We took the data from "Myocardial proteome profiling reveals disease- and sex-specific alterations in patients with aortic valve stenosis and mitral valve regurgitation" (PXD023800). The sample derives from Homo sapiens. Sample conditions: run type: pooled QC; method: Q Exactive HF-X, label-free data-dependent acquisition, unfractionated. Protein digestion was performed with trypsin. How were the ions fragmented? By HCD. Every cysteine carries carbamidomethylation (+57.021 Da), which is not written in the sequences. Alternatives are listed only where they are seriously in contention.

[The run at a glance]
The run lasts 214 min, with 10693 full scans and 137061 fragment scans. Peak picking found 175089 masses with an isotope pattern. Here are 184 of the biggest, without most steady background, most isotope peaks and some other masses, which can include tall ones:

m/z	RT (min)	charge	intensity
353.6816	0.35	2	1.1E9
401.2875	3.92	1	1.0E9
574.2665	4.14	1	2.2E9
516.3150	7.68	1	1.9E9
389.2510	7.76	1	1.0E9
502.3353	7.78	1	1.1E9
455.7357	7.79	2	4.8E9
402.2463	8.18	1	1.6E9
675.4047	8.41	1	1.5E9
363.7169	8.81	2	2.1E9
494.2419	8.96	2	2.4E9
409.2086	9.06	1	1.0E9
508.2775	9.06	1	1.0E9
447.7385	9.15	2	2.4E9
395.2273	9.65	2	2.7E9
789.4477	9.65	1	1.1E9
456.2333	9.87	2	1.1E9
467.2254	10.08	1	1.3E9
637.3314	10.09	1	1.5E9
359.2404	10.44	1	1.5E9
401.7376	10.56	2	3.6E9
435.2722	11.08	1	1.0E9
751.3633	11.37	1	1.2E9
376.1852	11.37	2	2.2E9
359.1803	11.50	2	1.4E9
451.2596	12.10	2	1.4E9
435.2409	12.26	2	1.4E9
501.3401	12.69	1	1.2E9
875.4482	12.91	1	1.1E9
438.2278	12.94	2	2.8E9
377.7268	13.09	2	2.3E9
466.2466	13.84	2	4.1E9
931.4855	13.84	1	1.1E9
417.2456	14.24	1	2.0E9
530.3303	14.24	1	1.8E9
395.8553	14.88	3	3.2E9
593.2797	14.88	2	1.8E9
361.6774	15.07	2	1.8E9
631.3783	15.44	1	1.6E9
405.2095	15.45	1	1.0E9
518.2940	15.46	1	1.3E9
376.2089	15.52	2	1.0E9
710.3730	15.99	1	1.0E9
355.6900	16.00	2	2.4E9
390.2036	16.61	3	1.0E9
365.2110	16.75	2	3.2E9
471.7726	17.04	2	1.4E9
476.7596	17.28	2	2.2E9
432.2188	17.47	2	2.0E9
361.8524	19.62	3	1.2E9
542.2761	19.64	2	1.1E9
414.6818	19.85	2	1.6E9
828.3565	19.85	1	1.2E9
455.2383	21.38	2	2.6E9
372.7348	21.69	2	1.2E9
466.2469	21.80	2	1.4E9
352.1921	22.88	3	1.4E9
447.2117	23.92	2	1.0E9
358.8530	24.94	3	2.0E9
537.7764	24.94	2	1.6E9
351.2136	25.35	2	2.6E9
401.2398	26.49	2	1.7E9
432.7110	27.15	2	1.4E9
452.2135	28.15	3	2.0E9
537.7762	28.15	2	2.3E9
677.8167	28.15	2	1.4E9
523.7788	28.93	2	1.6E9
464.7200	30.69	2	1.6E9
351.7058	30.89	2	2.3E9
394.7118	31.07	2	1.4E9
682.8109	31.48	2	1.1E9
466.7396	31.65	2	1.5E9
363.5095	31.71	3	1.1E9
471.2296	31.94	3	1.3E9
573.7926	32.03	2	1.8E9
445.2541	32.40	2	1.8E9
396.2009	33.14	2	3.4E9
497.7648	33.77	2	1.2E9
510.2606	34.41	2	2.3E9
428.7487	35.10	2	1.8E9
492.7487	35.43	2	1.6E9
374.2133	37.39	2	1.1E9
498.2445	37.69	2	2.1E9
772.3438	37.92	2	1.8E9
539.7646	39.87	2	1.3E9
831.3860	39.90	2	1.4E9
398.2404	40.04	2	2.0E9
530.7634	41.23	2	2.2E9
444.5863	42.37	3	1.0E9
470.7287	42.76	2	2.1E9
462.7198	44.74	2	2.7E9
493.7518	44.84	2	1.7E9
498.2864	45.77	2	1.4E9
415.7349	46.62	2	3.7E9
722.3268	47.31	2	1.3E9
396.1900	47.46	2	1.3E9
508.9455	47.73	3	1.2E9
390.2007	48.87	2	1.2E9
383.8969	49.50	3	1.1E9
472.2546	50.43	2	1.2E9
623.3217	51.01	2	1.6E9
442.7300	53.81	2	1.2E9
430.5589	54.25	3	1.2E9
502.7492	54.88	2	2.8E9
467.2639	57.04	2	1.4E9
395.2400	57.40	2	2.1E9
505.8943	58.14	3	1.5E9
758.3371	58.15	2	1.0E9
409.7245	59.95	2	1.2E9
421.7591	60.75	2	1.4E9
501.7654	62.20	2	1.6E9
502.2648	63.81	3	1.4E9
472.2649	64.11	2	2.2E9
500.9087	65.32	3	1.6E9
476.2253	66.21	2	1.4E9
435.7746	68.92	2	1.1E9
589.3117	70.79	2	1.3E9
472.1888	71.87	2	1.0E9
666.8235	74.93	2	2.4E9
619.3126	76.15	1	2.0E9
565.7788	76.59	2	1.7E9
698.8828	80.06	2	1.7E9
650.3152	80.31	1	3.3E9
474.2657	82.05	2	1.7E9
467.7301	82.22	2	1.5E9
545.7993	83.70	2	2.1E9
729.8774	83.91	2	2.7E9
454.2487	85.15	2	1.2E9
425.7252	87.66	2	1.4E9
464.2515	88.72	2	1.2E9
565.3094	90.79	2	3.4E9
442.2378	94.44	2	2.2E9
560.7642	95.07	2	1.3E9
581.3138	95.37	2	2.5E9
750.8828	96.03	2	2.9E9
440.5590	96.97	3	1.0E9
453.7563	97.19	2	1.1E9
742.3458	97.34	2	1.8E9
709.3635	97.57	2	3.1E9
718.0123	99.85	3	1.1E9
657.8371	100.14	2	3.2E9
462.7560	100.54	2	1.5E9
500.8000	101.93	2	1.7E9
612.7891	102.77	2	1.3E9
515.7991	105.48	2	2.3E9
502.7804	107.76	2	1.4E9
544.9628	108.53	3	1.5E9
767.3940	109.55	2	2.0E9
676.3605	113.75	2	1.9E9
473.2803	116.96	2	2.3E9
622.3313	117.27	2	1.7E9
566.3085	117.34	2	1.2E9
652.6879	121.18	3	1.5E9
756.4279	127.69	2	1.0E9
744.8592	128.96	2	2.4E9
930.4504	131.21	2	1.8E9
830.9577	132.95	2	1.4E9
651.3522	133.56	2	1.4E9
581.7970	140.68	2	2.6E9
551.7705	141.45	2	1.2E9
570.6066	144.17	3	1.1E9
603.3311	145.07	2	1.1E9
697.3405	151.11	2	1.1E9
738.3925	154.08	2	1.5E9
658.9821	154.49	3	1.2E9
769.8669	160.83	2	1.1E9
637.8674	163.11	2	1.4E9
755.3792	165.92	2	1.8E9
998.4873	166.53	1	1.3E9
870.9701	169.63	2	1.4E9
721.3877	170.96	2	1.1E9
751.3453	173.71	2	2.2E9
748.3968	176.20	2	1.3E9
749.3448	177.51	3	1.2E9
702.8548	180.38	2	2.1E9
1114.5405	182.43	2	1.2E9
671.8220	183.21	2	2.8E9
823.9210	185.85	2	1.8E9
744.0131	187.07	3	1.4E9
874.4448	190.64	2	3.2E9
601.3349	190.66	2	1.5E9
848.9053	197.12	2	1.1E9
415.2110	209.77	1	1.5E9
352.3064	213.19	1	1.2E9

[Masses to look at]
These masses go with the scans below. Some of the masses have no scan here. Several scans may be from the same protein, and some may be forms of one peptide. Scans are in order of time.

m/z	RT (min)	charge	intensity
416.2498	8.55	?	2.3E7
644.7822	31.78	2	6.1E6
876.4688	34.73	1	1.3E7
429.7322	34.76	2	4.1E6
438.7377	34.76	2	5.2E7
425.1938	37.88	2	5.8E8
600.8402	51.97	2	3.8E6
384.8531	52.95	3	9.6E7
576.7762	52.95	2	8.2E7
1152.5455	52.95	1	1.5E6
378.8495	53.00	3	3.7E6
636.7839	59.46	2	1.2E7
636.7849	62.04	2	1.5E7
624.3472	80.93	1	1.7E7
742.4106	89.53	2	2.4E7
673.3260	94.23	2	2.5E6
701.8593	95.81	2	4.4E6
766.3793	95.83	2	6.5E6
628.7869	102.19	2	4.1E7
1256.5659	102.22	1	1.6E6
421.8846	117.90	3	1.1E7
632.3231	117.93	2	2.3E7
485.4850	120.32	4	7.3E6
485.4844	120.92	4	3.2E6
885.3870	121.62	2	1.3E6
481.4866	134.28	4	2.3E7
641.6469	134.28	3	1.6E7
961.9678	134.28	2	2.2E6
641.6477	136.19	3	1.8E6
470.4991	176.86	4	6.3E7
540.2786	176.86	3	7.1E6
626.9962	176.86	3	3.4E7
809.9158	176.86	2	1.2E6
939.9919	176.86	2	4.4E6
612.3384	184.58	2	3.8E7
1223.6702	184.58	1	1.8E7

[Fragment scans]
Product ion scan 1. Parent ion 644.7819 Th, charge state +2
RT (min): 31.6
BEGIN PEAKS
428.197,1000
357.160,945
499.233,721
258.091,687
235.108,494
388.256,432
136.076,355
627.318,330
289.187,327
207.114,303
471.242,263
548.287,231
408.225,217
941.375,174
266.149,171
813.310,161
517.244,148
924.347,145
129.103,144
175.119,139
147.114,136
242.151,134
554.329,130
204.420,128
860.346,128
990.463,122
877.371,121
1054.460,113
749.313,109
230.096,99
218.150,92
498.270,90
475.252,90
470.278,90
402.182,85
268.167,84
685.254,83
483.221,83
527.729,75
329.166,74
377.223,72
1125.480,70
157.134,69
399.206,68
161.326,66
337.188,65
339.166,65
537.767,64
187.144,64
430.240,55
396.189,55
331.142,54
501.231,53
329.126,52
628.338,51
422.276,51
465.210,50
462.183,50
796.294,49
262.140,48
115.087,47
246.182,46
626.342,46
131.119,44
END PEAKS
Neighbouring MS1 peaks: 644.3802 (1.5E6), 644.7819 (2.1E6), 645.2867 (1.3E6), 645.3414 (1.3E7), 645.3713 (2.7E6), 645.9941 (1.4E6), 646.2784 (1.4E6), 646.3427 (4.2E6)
Peptide candidates:
* YAIQQM(ox)M(ox)EDK [confident, 99%]
Protein: Myomesin-2 (MYOM2, P54296)
Interpreted peaks:
b2	235.108
Imm-Y	136.076
a2	207.114
y7	941.375
y6	813.310
int IQQM(ox)	517.244
y7-17	924.347
y1-18	129.103
y1	147.114
y8-64	990.463
y7-64	877.371
y8	1054.460
y6-64	749.313
y5	685.254
y8^2	527.729
y9	1125.480
y7-18^2	462.183
y6-17	796.294
y2	262.140

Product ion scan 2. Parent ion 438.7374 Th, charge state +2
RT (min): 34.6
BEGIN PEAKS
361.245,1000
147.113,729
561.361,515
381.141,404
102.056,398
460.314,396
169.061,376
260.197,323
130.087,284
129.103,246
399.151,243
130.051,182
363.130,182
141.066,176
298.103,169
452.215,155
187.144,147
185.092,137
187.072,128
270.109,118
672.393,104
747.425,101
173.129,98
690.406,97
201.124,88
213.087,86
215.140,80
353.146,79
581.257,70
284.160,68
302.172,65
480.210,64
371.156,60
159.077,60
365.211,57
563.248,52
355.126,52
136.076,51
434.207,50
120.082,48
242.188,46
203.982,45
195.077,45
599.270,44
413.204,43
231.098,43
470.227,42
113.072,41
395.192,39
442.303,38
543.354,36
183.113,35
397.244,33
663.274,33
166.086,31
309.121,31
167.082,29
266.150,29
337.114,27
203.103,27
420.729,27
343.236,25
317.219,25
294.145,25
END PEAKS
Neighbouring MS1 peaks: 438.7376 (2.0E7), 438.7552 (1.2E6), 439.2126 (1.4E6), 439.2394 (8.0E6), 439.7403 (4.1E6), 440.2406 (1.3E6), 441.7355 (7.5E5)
Peptide candidates:
* EGETVTLK [confident, 99%]
Protein: Myomesin-2 (MYOM2, P54296)
Interpreted peaks:
y3	361.245
y1	147.113
y5	561.361
a1	102.056
y4	460.314
b2-18	169.061
y2	260.197
y1-17	130.087
y1-18	129.103
b4-18	399.151
b3-18	298.103
int TL-28	187.144
b2	187.072
y6-18	672.393
y7	747.425
int TV-28	173.129
y6	690.406
int TV	201.124
int ET-18	213.087
int TL	215.140
int TVT-18	284.160
int TVT	302.172
a2	159.077
y7-18^2	365.211
y2-18	242.188
b6-18	599.270
int ET	231.098
y4-18	442.303
y5-18	543.354
int TV-18	183.113
int ET-28	203.103
y3-18	343.236

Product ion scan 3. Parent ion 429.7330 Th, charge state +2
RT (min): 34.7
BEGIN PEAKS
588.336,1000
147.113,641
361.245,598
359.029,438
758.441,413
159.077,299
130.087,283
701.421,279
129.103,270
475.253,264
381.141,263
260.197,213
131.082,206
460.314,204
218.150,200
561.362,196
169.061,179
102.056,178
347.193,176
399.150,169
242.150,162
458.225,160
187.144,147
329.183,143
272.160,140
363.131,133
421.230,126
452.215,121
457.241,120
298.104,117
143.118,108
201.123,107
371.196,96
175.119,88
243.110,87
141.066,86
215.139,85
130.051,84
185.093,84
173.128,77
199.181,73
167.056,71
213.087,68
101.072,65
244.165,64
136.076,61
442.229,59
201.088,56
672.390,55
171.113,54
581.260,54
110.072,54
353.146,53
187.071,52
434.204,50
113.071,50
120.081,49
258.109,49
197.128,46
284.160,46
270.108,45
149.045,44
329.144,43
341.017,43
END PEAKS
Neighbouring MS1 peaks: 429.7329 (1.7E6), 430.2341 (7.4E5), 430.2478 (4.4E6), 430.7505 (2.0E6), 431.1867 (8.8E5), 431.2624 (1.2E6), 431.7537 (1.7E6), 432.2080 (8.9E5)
Relative to scan 2, the neutral mass is about 18.01 Da lighter. The peaks in common include scan 2's b2, y1, y2, y3, y4 and y5. Moved by the same mass: scan 2's y6 to 672.390.
Peptide candidates:
* EGE(-h2o)TVTLK [likely, 80%]
* EGET(-h2o)VTLK [unlikely, 5%]
* something unlisted [unlikely, 15%]
These differ only in where the modification sits.
Protein: Myomesin-2 (MYOM2, P54296)
Interpreted peaks (best match):
y1	147.113
y3	361.245
a2	159.077
y1-17	130.087
y1-18	129.103
b4-18	381.141
y2	260.197
y4	460.314
y5	561.362
b2-18	169.061
a1	102.056
b4	399.150
b3	298.104
y6	672.390
b6-18	581.260
b2	187.071
a3	270.108

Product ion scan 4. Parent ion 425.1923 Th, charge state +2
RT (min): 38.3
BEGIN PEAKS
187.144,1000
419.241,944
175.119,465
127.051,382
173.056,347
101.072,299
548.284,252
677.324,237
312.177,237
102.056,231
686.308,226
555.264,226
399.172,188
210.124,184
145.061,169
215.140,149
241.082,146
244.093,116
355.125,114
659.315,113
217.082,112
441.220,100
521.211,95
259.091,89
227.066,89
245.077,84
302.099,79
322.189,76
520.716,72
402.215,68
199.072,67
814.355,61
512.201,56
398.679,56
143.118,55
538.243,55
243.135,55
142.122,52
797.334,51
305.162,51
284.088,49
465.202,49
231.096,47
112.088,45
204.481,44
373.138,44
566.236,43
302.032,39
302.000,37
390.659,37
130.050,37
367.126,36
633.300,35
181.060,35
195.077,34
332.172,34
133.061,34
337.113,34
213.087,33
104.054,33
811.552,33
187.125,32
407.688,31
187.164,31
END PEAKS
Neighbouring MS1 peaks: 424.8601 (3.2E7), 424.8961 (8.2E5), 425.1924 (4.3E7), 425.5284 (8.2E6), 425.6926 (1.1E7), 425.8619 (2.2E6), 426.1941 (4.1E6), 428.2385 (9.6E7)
Peptide candidates:
* GDEEPFR [confident, 99%]
Protein: Myomesin-2 (MYOM2, P54296)
Interpreted peaks:
y3	419.241
y1	175.119
b2	173.056
y4	548.284
y5	677.324
Imm-E	102.056
a2	145.061
y5-18	659.315
b3	302.099
y2	322.189
y3-17	402.215
y2-17	305.162
b3-18	284.088
Imm-R-17	112.088

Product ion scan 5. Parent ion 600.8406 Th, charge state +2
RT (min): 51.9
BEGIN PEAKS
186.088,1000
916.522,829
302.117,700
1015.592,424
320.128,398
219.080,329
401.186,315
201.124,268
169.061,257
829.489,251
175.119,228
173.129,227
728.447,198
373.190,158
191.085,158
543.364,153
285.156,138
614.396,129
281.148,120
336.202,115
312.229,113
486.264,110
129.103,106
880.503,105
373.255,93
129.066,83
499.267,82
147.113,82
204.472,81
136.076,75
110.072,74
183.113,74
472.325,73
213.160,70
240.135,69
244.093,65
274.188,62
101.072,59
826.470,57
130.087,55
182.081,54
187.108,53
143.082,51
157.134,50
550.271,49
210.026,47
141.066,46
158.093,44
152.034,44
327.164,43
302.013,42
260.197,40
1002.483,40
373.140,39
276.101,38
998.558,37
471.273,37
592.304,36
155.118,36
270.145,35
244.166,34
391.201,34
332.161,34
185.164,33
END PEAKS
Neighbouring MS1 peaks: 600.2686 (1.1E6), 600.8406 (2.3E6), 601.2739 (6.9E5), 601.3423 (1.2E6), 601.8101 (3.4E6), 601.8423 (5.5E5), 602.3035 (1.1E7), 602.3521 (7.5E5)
Peptide candidates:
* GQVSTNAAVVVR [confident, 99%]
Protein: Myomesin-2 (MYOM2, P54296)
Interpreted peaks:
b2	186.088
y9	916.522
y10	1015.592
b2-17	169.061
y8	829.489
y1	175.119
y7	728.447
y5	543.364
b3	285.156
y6	614.396
y3	373.255
y4	472.325
y2	274.188
Imm-Q	101.072
int VS	187.108
int AA	143.082
a2	158.093
y10-17	998.558

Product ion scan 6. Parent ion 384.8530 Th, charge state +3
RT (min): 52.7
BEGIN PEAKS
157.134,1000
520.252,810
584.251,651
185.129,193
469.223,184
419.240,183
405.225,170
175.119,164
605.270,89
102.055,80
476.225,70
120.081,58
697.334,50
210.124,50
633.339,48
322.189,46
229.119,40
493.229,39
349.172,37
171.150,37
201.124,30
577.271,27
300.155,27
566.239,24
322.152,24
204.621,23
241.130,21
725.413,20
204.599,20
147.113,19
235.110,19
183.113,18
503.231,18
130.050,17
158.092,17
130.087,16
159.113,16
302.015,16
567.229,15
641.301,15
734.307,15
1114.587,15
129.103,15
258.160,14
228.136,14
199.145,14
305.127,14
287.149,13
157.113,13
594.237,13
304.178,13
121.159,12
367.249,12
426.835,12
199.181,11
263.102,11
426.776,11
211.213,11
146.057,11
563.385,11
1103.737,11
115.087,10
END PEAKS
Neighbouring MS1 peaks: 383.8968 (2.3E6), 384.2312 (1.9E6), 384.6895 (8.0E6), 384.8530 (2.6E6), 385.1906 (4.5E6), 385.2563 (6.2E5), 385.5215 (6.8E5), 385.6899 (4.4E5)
Relative to scan 4, the neutral mass is about 303.17 Da heavier. Recurring here: scan 4's y1, y2 and y3. Moved by the same mass: scan 4's b2 to 476.225 (b4 here), b3 to 605.270 (b5 here).
Peptide candidates:
* FRGDEEPFR [confident, 99%]
Protein: Myomesin-2 (MYOM2, P54296)
Interpreted peaks:
y3	419.240
y1	175.119
b5	605.270
Imm-E	102.055
b4	476.225
Imm-F	120.081
y3^2	210.124
y2	322.189
a5	577.271
y1-17	158.092
b6	734.307
b2-17	287.149
b2	304.178

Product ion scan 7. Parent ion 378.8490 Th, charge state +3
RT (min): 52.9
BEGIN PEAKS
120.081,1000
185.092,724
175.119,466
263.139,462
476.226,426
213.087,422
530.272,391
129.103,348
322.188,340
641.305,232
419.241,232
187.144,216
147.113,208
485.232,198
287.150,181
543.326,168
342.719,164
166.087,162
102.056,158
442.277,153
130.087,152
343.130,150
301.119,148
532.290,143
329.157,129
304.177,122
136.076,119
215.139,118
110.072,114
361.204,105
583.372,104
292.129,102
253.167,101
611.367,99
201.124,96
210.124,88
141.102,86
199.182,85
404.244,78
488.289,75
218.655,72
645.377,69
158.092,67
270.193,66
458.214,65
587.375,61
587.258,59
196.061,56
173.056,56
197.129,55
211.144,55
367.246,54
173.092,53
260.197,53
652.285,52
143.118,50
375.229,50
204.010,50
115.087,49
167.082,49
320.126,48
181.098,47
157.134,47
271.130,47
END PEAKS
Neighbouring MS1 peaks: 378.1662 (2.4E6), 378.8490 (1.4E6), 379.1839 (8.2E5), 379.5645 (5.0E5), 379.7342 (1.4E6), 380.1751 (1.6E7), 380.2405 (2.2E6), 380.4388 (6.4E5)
Compared with scan 6, this peptide measures about 18.01 Da lighter. The peaks in common include that scan's b2, b4, y1, y2, y3 and y3^2. Shifted by that mass: that scan's b5 to 587.258.
Peptide candidates:
* FRGDE(-h2o)EPFR [possible, 55%]
* FRGDEE(-h2o)PFR [unlikely, 30%]
* FRGD(-h2o)EEPFR [unlikely, 5%]
These differ only in where the modification sits.
Protein: Myomesin-2 (MYOM2, P54296)
Interpreted peaks (best match):
Imm-F	120.081
y1	175.119
b4	476.226
y4-18	530.272
y2	322.188
y5-18	641.305
y3	419.241
y8-18^2	485.232
b2-17	287.150
Imm-E	102.056
int RGD	329.157
b2	304.177
y3^2	210.124
y1-17	158.092
b4-18	458.214
b5	587.258

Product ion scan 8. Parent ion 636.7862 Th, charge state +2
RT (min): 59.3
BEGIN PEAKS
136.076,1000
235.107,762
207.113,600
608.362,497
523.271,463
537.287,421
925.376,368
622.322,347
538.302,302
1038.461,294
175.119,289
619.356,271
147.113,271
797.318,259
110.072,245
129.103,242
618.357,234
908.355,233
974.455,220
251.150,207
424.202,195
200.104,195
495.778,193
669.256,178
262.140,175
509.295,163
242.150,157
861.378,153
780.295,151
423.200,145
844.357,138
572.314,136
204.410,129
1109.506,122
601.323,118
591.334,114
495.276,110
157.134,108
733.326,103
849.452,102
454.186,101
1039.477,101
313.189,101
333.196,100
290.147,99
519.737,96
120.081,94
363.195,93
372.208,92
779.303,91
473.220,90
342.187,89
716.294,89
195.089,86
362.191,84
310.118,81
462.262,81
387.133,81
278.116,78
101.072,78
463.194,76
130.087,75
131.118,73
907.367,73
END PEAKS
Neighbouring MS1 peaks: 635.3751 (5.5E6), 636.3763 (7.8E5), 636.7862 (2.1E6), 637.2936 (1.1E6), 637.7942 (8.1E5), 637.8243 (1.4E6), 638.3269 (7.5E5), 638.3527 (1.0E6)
Relative to scan 1, this peptide measures about 15.99 Da lighter. Recurring here: that scan's b2, y1 and y2. Shifted by that mass, divided by the ion's charge: that scan's y5 to 669.256, y6 to 797.318, y7 to 925.376, y8 to 1038.461, y8^2 to 519.737.
Peptide candidates:
* YAIQQMM(ox)EDK [possible, 60%]
* YAIQQM(ox)MEDK [possible, 40%]
These differ only in where the modification sits.
Protein: Myomesin-2 (MYOM2, P54296)
Interpreted peaks (best match):
Imm-Y	136.076
b2	235.107
a2	207.113
y7	925.376
y8	1038.461
y1	147.113
y6	797.318
y1-18	129.103
y7-17	908.355
y5	669.256
y2	262.140
y7-64	861.378
y6-17	780.295
y9	1109.506
y7-18^2	454.186
int AIQ	313.189
y8^2	519.737
y6-18	779.303
Imm-Q	101.072
y7^2	463.194
y1-17	130.087
y7-18	907.367

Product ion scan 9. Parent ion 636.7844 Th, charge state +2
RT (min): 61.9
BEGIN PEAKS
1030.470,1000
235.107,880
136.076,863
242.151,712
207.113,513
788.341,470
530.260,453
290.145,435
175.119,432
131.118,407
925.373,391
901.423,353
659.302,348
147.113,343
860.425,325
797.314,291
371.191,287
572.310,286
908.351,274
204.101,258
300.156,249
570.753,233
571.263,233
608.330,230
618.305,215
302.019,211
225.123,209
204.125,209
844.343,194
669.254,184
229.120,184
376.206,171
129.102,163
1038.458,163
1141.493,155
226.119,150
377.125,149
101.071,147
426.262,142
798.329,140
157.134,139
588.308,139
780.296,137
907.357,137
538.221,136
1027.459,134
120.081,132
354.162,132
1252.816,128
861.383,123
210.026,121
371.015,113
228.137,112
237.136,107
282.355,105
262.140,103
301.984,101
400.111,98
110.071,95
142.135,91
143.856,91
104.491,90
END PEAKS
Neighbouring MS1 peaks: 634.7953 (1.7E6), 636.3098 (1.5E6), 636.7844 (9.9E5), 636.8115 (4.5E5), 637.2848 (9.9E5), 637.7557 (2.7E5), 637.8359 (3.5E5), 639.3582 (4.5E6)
Against scan 1, the neutral mass is about 15.99 Da lighter. Shared peaks include that scan's b2, y1 and y2. Shifted by that mass: scan 1's y5 to 669.254, y6 to 797.314, y7 to 925.373, y8 to 1038.458.
Peptide candidates:
* YAIQQMM(ox)EDK [probable, 95%]
* YAIQQM(ox)MEDK [unlikely, 5%]
These differ only in where the modification sits.
Protein: Myomesin-2 (MYOM2, P54296)
Interpreted peaks (best match):
b2	235.107
Imm-Y	136.076
a2	207.113
y7	925.373
y1	147.113
y6	797.314
y7-17	908.351
y5	669.254
y1-18	129.102
y8	1038.458
Imm-Q	101.071
y6-17	780.296
y7-18	907.357
y4	538.221
y2	262.140
Probably co-isolated: IQELEEPEER (2+, m/z 636.31): y1 175.119, b2 242.151, b3 371.191, y5 659.302, y6 788.341, y7 901.423, y8 1030.470

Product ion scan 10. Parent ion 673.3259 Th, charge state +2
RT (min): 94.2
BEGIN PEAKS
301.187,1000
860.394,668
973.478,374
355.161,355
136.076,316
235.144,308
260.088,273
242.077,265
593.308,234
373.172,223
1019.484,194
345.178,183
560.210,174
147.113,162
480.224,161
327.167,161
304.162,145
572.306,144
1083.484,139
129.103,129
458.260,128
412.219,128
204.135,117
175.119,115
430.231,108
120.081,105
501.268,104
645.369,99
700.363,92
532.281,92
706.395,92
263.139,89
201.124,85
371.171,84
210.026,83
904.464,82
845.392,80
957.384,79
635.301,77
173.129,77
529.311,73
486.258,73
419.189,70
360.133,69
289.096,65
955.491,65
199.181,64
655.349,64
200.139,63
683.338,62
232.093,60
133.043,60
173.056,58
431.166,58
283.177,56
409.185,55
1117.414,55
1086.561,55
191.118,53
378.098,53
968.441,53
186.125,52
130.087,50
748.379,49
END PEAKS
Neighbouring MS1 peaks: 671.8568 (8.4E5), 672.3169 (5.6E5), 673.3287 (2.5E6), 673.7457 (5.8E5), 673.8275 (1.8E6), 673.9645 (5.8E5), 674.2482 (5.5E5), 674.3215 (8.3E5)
Peptide candidates:
* DGSLICQAAEPGK [confident, 99%]
Protein: Myomesin-2 (MYOM2, P54296)
Interpreted peaks:
y3	301.187
y8	860.394
y9	973.478
b4-18	355.161
b3	260.088
b3-18	242.077
b4	373.172
a4	345.178
y1	147.113
y6	572.306
y1-18	129.103
a5	458.260
y4-18	412.219
y2	204.135
y4	430.231
y5	501.268
y7	700.363
int SL	201.124
int SL-28	173.129
b5	486.258
int CQA	360.133
int CQ	289.096
y7-17	683.338
a3	232.093
Imm-C(cam)	133.043
b2	173.056
y3-18	283.177
y10	1086.561
y2-18	186.125
y1-17	130.087

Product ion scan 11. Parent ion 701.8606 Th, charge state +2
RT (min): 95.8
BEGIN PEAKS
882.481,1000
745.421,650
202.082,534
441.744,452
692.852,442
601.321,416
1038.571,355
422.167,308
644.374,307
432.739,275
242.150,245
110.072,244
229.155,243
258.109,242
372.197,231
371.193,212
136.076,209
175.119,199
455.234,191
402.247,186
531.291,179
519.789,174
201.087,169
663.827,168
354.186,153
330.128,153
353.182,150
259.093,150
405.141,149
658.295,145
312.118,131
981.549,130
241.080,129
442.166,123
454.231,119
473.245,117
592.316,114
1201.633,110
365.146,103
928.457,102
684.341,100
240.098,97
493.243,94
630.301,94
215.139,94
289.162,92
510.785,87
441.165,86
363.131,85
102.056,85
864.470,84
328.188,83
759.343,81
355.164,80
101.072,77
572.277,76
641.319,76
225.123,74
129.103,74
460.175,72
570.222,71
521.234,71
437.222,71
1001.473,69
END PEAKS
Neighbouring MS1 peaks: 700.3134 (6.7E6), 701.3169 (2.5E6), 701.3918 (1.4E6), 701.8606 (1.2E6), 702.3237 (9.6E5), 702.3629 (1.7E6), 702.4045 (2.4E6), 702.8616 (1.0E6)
Peptide candidates:
* SNYGVHTLEINR [confident, 99%]
Protein: Myomesin-2 (MYOM2, P54296)
Interpreted peaks:
y7	882.481
y6	745.421
b2	202.082
y7^2	441.744
precursor-18^2	692.852
y10^2	601.321
y9	1038.571
b4	422.167
y5	644.374
y7-18^2	432.739
Imm-H	110.072
Imm-Y	136.076
y1	175.119
y3	402.247
y4	531.291
y9^2	519.789
b4-17	405.141
b6	658.295
y8	981.549
y10-18^2	592.316
y10	1201.633
b3	365.146
a5	493.243
a6	630.301
int TL	215.139
y2	289.162
y9-18^2	510.785
Imm-E	102.056
y7-18	864.470
b7	759.343
b5	521.234
b9	1001.473

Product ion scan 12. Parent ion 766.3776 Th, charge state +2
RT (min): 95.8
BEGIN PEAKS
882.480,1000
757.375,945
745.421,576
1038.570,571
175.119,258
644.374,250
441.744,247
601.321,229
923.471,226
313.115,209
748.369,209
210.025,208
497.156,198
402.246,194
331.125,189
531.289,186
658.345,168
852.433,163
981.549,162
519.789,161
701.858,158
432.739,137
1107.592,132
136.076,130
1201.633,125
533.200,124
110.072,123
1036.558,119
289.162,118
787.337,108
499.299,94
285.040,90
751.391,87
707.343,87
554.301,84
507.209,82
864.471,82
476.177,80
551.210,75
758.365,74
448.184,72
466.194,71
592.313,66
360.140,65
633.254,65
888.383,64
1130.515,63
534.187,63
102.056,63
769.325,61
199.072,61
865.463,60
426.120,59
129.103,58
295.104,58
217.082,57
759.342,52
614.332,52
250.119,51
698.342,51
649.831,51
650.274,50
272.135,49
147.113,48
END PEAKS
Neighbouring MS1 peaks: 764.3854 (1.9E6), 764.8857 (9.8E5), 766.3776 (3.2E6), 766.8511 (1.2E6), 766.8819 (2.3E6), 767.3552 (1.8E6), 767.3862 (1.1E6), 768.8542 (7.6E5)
Relative to scan 11, the neutral mass is about 129.03 Da heavier. The two peak together, so the shorter may have broken off the longer in the ion source. The peaks in common include scan 11's y6, y7, y7^2, y8, y9, y9^2, y10 and y10^2. Shifted by that mass: that scan's b2 to 331.125 (b3 here), b4 to 551.210 (b5 here), b5 to 650.274 (b6 here), b6 to 787.337 (b7 here), b7 to 888.383 (b8 here).
Peptide candidates:
* ESNYGVHTLEINR [confident, 99%]
Protein: Myomesin-2 (MYOM2, P54296)
Interpreted peaks:
y7	882.480
precursor-18^2	757.375
y6	745.421
y9	1038.570
y1	175.119
y5	644.374
y7^2	441.744
y10^2	601.321
b3-18	313.115
y3	402.246
b3	331.125
y4	531.289
y11^2	658.345
y8	981.549
y9^2	519.789
y12^2	701.858
y7-18^2	432.739
Imm-Y	136.076
y10	1201.633
b5-18	533.200
Imm-H	110.072
y2	289.162
b7	787.337
y7-18	864.471
b4-18	476.177
b5	551.210
y10-18^2	592.313
b6-17	633.254
b8	888.383
b10	1130.515
b5-17	534.187
a1	102.056
b7-18	769.325
b2-18	199.072
b2	217.082
a7	759.342
y11-17^2	649.831
b6	650.274
y2-17	272.135

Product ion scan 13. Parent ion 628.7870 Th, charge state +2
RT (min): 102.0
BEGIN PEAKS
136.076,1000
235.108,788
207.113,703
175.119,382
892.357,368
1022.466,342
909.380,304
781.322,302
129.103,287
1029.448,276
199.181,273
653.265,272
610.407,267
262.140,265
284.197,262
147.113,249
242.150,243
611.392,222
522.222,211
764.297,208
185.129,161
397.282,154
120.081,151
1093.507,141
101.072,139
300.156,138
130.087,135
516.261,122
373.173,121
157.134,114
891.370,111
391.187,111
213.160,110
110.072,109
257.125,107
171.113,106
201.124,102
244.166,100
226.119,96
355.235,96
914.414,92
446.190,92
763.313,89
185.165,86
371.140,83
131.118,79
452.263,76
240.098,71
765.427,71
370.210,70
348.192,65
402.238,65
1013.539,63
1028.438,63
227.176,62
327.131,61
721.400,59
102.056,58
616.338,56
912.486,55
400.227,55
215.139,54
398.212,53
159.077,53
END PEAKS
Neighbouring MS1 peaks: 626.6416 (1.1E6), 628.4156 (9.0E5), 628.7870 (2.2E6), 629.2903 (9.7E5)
Compared with scan 9, this peptide measures about 15.99 Da lighter. The peaks in common include that scan's b2, y1 and y2. Shifted by that mass: scan 9's y4 to 522.222, y5 to 653.265, y6 to 781.322, y7 to 909.380, y8 to 1022.466.
Peptide candidates:
* YAIQQMMEDK [confident, 99%]
Protein: Myomesin-2 (MYOM2, P54296)
Interpreted peaks:
Imm-Y	136.076
b2	235.108
a2	207.113
y7-17	892.357
y8	1022.466
y7	909.380
y6	781.322
y1-18	129.103
y5	653.265
y2	262.140
y1	147.113
int IQ	242.150
y4	522.222
y6-17	764.297
int AI	185.129
y9	1093.507
Imm-Q	101.072
y1-17	130.087
y3-18	373.173
int AI-28	157.134
y7-18	891.370
y3	391.187
int QQ	257.125
y7-18^2	446.190
y6-18	763.313
int IQQ	370.210
b3	348.192
Imm-E	102.056

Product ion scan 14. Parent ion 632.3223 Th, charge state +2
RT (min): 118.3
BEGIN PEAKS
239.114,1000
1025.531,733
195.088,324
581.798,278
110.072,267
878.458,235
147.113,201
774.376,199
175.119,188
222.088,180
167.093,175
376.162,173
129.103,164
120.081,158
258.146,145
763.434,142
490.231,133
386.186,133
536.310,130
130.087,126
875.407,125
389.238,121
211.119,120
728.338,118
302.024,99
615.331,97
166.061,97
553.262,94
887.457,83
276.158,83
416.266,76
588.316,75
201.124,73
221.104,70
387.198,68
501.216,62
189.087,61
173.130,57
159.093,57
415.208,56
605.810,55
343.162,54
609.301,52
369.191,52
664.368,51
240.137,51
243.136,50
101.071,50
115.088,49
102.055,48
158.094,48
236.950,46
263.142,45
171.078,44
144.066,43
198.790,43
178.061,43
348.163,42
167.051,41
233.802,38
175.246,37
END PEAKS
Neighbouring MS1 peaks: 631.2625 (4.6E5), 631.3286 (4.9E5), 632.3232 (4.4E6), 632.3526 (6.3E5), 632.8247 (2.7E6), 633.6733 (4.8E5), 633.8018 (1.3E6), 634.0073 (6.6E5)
Peptide candidates:
* THFDVQFLEK [confident, 99%]
Protein: Myomesin-2 (MYOM2, P54296)
Interpreted peaks:
b2	239.114
y8	1025.531
y9^2	581.798
Imm-H	110.072
y7	878.458
y1	147.113
y1-18	129.103
Imm-F	120.081
y2-18	258.146
y6	763.434
int FDVQ	490.231
b3	386.186
y4	536.310
y1-17	130.087
b7	875.407
y3	389.238
a2	211.119
b6	728.338
y2	276.158
b2-18	221.104
b4	501.216
int DVQ	343.162
y5	664.368
int LE	243.136
Imm-Q	101.071
Imm-E	102.055

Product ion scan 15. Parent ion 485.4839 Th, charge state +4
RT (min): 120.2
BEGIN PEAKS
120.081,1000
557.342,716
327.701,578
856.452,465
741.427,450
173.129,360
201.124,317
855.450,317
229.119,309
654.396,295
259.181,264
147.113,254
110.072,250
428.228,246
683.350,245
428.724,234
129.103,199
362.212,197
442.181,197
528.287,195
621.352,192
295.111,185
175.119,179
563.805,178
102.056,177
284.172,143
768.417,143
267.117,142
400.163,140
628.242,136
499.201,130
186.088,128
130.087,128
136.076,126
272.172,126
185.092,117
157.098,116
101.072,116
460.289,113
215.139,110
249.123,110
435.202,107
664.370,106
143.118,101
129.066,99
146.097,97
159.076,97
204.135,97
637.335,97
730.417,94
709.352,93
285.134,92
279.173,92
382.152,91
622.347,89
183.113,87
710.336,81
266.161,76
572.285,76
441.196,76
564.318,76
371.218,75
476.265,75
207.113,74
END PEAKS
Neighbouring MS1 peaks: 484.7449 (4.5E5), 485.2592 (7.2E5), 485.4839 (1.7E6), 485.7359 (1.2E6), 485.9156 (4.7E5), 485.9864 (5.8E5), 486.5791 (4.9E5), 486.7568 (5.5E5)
Peptide candidates:
* M(ox)FFGEGQASLSFSHLHK [confident, 99%]
Protein: Myomesin-2 (MYOM2, P54296)
Interpreted peaks:
Imm-F	120.081
y7	855.450
y1	147.113
Imm-H	110.072
y7^2	428.228
y1-18	129.103
b3	442.181
y9^2	528.287
y5	621.352
b2	295.111
y10^2	563.805
Imm-E	102.056
y2	284.172
y6	768.417
a2	267.117
b5	628.242
b4	499.201
y1-17	130.087
Imm-Q	101.072
b4-64	435.202
y2-18	266.161

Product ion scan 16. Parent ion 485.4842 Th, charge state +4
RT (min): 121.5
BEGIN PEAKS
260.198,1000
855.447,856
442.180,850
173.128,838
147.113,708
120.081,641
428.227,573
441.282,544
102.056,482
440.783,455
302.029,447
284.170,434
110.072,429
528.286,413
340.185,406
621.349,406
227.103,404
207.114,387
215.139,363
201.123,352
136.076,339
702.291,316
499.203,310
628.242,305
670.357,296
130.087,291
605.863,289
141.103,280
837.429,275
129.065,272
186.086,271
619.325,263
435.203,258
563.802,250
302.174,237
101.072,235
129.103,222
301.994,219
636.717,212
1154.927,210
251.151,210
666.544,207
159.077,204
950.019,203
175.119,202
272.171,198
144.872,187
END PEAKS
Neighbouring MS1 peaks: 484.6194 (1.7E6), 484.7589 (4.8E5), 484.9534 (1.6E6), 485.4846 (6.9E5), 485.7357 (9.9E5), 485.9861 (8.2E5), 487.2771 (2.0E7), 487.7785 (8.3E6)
The same precursor as scan 15. Shared peaks include scan 15's b5, y1, y2, y5, y7, y7^2, y9^2 and y10^2.
Peptide candidates:
* M(ox)FFGEGQASLSFSHLHK [confident, 99%]
Protein: Myomesin-2 (MYOM2, P54296)
Interpreted peaks:
y7	855.447
b3	442.180
int SL-28	173.128
y1	147.113
Imm-F	120.081
y7^2	428.227
Imm-E	102.056
y2	284.170
Imm-H	110.072
y9^2	528.286
y5	621.349
int SL	201.123
b4	499.203
b5	628.242
y1-17	130.087
y7-18	837.429
int GQ	186.086
y11-17^2	619.325
b4-64	435.203
y10^2	563.802
y5-18^2	302.174
Imm-Q	101.072
y1-18	129.103
int HL	251.151
int AS	159.077

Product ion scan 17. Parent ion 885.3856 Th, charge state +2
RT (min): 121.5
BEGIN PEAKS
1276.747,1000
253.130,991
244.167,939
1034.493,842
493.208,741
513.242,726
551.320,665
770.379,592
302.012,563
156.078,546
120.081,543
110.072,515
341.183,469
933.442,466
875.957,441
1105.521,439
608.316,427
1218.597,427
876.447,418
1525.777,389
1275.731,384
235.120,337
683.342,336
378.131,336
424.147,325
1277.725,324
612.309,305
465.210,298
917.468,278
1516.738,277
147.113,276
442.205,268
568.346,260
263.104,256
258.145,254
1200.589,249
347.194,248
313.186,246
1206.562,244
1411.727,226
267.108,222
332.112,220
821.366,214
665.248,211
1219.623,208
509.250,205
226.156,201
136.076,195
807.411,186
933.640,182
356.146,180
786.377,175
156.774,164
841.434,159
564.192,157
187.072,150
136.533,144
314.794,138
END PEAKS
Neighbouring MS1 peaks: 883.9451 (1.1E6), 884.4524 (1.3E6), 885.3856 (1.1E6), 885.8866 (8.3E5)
Peptide candidates:
* ADFDDTATYSAVATNAH [confident, 99%]
Protein: Myomesin-2 (MYOM2, P54296)
Interpreted peaks:
y10	1034.493
y5	513.242
y8	770.379
y1	156.078
Imm-F	120.081
Imm-H	110.072
y9	933.442
y11	1105.521
y7	683.342
int DFD	378.131
y6	612.309
y4	442.205
int SAV	258.145
y12	1206.562
int DDT	332.112
b6	665.248
Imm-Y	136.076
b5	564.192
b2	187.072

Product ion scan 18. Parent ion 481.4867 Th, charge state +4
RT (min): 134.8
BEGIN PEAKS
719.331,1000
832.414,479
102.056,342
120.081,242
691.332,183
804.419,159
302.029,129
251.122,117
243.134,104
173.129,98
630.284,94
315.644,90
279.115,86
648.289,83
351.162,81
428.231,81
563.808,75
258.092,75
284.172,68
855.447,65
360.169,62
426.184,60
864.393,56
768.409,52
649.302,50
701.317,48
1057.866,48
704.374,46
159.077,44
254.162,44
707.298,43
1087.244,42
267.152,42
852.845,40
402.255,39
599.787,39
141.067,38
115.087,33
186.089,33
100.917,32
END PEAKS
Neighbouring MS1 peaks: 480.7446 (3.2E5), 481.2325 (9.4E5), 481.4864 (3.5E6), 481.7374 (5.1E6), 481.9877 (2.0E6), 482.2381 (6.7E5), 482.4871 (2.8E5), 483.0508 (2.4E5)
Relative to scan 15, this peptide measures about 15.99 Da lighter. Shared peaks include scan 15's y2, y6, y7, y7^2 and y10^2. Shifted by that mass: scan 15's b2 to 279.115, b3 to 426.184.
Peptide candidates:
* MFFGEGQASLSFSHLHK [probable, 90%]
Protein: Myomesin-2 (MYOM2, P54296)
Interpreted peaks:
Imm-E	102.056
Imm-F	120.081
a2	251.122
b2	279.115
y7^2	428.231
y10^2	563.808
y2	284.172
y7	855.447
b3	426.184
y6	768.409

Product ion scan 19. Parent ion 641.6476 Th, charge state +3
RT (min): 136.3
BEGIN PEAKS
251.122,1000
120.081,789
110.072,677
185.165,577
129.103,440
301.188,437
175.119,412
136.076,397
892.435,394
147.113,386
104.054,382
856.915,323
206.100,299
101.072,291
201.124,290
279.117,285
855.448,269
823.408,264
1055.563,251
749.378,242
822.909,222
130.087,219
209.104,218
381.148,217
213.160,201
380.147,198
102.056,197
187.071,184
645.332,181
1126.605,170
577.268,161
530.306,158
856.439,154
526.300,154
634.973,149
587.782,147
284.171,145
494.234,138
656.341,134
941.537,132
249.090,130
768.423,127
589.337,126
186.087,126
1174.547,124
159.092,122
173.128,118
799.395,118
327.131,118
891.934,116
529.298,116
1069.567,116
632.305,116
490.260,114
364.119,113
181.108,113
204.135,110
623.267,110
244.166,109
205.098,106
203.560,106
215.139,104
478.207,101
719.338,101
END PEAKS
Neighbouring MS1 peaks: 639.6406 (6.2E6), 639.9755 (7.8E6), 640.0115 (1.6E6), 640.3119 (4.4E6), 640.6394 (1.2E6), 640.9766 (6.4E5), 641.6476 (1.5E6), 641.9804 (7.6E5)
Same neutral mass as scan 18, at another charge, but 2 min later. Shared peaks include scan 18's b2, y2, y6 and y7.
Peptide candidates:
* MFFGEGQASLSFSHLHK [confident, 99%]
Protein: Myomesin-2 (MYOM2, P54296)
Interpreted peaks:
a2	251.122
Imm-F	120.081
Imm-H	110.072
y1-18	129.103
y1	147.113
Imm-M	104.054
Imm-Q	101.072
b2	279.117
y7	855.448
y15^2 M+1	823.408
y9	1055.563
y14^2	749.378
y15^2	822.909
y1-17	130.087
Imm-E	102.056
y10	1126.605
y2	284.171
y12^2	656.341
y6	768.423

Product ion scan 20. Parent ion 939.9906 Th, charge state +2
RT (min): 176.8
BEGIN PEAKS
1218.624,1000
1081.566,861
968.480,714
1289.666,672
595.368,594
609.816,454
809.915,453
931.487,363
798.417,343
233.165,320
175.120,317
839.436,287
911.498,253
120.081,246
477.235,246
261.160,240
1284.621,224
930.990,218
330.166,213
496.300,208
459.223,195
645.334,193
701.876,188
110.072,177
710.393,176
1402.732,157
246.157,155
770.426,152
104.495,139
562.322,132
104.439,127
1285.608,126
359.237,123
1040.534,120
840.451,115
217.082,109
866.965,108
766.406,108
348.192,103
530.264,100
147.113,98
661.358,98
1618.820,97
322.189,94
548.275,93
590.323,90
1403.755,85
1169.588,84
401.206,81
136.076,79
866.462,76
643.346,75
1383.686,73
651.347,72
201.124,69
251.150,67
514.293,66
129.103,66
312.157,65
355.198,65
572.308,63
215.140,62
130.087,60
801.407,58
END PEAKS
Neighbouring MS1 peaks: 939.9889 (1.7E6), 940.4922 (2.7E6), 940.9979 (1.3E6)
Peptide candidates:
* FLSELAHLEEDVHLAR [confident, 99%]
Protein: Myomesin-2 (MYOM2, P54296)
Interpreted peaks:
y10	1218.624
y9	1081.566
y8	968.480
y11	1289.666
y5	595.368
y10^2	609.816
y14^2	809.915
precursor-17^2	931.487
b7	798.417
a2	233.165
y1	175.120
y7	839.436
b8	911.498
Imm-F	120.081
b4	477.235
b2	261.160
b11	1284.621
precursor-18^2	930.990
int LSE	330.166
y4	496.300
b4-18	459.223
y11^2	645.334
y12^2	701.876
Imm-H	110.072
y6	710.393
y12	1402.732
y2	246.157
a7	770.426
a5	562.322
y3	359.237
b9	1040.534
int SE	217.082
y15^2 M+1	866.965
y13^2	766.406
b3	348.192
b6	661.358
y14	1618.820
int LAH	322.189
b5	590.323
b10	1169.588
int SELA	401.206
y15^2	866.462
b6-18	643.346
b12	1383.686
int LS	201.124
int HL	251.150
int LSE-18	312.157
b5-18	572.308
y14-17^2	801.407

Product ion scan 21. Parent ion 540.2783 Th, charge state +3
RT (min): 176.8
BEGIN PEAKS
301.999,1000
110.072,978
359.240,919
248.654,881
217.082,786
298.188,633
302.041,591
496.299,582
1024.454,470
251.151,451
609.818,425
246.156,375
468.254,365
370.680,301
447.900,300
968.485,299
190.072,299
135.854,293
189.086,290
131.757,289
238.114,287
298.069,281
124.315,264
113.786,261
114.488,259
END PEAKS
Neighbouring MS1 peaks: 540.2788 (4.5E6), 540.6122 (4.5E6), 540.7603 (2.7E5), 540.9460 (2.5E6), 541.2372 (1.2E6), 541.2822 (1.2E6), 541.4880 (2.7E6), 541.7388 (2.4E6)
Relative to scan 20, the neutral mass is about 260.15 Da lighter. The two peak together, so the shorter may have broken off the longer in the ion source. The peaks in common include scan 20's y2, y3, y4, y8 and y10^2. Moved by the same mass: that scan's b4 to 217.082 (b2 here), b11 to 1024.454 (b9 here).
Peptide candidates:
* SELAHLEEDVHLAR [confident, 99%]
Protein: Myomesin-2 (MYOM2, P54296)
Interpreted peaks:
Imm-H	110.072
y3	359.240
y4^2	248.654
b2	217.082
y5^2	298.188
y4	496.299
b9	1024.454
int HL	251.151
y10^2	609.818
y2	246.156
y12^3	468.254
y8	968.485
a2	189.086

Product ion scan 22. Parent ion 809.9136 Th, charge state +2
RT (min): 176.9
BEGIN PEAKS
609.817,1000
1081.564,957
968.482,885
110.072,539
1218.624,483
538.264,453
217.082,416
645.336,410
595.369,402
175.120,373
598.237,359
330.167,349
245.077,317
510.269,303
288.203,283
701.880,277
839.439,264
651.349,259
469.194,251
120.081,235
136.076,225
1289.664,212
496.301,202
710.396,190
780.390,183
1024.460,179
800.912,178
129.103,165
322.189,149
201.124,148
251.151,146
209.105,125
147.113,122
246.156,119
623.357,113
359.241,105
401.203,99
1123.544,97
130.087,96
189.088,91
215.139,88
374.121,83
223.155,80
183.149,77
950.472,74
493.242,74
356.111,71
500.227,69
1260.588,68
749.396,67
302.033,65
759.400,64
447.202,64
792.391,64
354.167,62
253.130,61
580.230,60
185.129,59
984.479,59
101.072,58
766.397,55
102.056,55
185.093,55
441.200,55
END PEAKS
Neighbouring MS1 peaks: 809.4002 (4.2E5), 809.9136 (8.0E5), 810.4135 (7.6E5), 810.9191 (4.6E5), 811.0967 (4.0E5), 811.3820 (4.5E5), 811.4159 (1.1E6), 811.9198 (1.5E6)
The same neutral mass as scan 21, at another charge and at about the same time. The peaks in common include that scan's b2, b9, y2, y3, y4, y8 and y10^2.
Peptide candidates:
* SELAHLEEDVHLAR [confident, 99%]
Protein: Myomesin-2 (MYOM2, P54296)
Interpreted peaks:
y10^2	609.817
y9	1081.564
y8	968.482
Imm-H	110.072
y10	1218.624
b5	538.264
b2	217.082
y11^2	645.336
y5	595.369
y1	175.120
b3	330.167
int ED	245.077
a5	510.269
y12^2	701.880
y7	839.439
b6	651.349
y11	1289.664
y4	496.301
y6	710.396
b7	780.390
b9	1024.460
precursor-18^2	800.912
int LAH	322.189
int HL	251.151
int AH	209.105
y2	246.156
a6	623.357
y3	359.241
b4	401.203
a2	189.088
int EED	374.121
int HL-28	223.155
y8-18	950.472
int EED-18	356.111
b11	1260.588
int LA	185.129
y13^2	766.397
Imm-E	102.056

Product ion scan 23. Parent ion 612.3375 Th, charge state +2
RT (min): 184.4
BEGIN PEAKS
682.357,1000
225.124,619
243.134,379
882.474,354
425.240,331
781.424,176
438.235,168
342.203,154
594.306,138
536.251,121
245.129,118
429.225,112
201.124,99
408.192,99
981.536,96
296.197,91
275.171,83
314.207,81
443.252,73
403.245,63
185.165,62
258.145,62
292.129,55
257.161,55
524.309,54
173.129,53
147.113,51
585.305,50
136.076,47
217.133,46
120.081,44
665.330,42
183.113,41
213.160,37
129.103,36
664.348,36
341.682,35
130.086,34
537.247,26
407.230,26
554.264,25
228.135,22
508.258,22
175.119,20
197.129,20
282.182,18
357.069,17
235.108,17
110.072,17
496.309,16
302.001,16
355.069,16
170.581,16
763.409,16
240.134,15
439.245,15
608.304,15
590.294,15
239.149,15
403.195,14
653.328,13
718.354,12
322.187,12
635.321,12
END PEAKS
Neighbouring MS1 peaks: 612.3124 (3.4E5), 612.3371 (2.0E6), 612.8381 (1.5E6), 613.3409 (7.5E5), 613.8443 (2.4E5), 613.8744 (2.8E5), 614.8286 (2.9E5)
Peptide candidates:
* (ac)-SLVTVPFYQK [confident, 99%]
Protein: Myomesin-2 (MYOM2, P54296)
Interpreted peaks:
y5	682.357
b2-18	225.124
b2	243.134
y7	882.474
b4-18	425.240
y6	781.424
y3	438.235
b3	342.203
int PFYQ	536.251
int PF	245.129
int VT	201.124
int PFY	408.192
y8	981.536
y2	275.171
a3	314.207
b4	443.252
int LV-28	185.165
y2-17	258.145
int YQ	292.129
y2-18	257.161
b5-18	524.309
int VT-28	173.129
y1	147.113
y4	585.305
Imm-Y	136.076
int PF-28	217.133
Imm-F	120.081
y5-17	665.330
int VT-18	183.113
int LV	213.160
y1-18	129.103
y5^2	341.682
y1-17	130.086
int VP	197.129

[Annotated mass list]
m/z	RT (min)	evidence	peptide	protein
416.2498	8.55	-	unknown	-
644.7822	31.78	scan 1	YAIQQM(ox)M(ox)EDK	MYOM2
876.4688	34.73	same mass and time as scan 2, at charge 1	EGETVTLK	MYOM2
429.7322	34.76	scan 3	EGE(-h2o)TVTLK (site uncertain)	MYOM2
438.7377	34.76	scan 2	EGETVTLK	MYOM2
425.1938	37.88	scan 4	GDEEPFR	MYOM2
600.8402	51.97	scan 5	GQVSTNAAVVVR	MYOM2
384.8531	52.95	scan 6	FRGDEEPFR	MYOM2
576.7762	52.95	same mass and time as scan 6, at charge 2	FRGDEEPFR	MYOM2
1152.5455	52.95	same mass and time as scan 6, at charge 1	FRGDEEPFR	MYOM2
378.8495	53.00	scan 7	FRGDE(-h2o)EPFR (site uncertain)	MYOM2
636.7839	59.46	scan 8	YAIQQMM(ox)EDK (site uncertain)	MYOM2
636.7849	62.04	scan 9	YAIQQMM(ox)EDK (site uncertain)	MYOM2
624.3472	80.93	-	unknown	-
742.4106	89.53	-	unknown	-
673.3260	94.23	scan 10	DGSLICQAAEPGK	MYOM2
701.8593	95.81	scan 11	SNYGVHTLEINR	MYOM2
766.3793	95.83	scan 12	ESNYGVHTLEINR	MYOM2
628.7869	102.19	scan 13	YAIQQMMEDK	MYOM2
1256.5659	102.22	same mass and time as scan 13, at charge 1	YAIQQMMEDK	MYOM2
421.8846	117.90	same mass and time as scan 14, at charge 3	THFDVQFLEK	MYOM2
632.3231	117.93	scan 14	THFDVQFLEK	MYOM2
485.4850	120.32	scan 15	M(ox)FFGEGQASLSFSHLHK	MYOM2
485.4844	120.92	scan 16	M(ox)FFGEGQASLSFSHLHK	MYOM2
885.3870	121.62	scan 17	ADFDDTATYSAVATNAH	MYOM2
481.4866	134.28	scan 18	MFFGEGQASLSFSHLHK	MYOM2
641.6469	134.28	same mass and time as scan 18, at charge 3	MFFGEGQASLSFSHLHK	MYOM2
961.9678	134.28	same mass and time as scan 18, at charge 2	MFFGEGQASLSFSHLHK	MYOM2
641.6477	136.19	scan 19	MFFGEGQASLSFSHLHK	MYOM2
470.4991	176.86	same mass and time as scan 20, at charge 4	FLSELAHLEEDVHLAR	MYOM2
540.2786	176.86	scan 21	SELAHLEEDVHLAR	MYOM2
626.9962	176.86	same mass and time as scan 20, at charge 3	FLSELAHLEEDVHLAR	MYOM2
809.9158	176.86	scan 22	SELAHLEEDVHLAR	MYOM2
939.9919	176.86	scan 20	FLSELAHLEEDVHLAR	MYOM2
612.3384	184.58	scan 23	(ac)-SLVTVPFYQK	MYOM2
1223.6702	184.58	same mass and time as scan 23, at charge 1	(ac)-SLVTVPFYQK	MYOM2

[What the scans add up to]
- Scans 1, 2, 3, 4, 5, 6, 7, 8, 9, 10, 11, 12, 13, 14, 15, 16, 17, 18, 19, 20, 21, 22 and 23: 14 peptides of Myomesin-2 (MYOM2, P54296). These scans cover residues 2-11, 104-119, 129-138, 190-202, 206-247, 249-257, 274-283, 291-298 and 331-347 of its 1465 residues.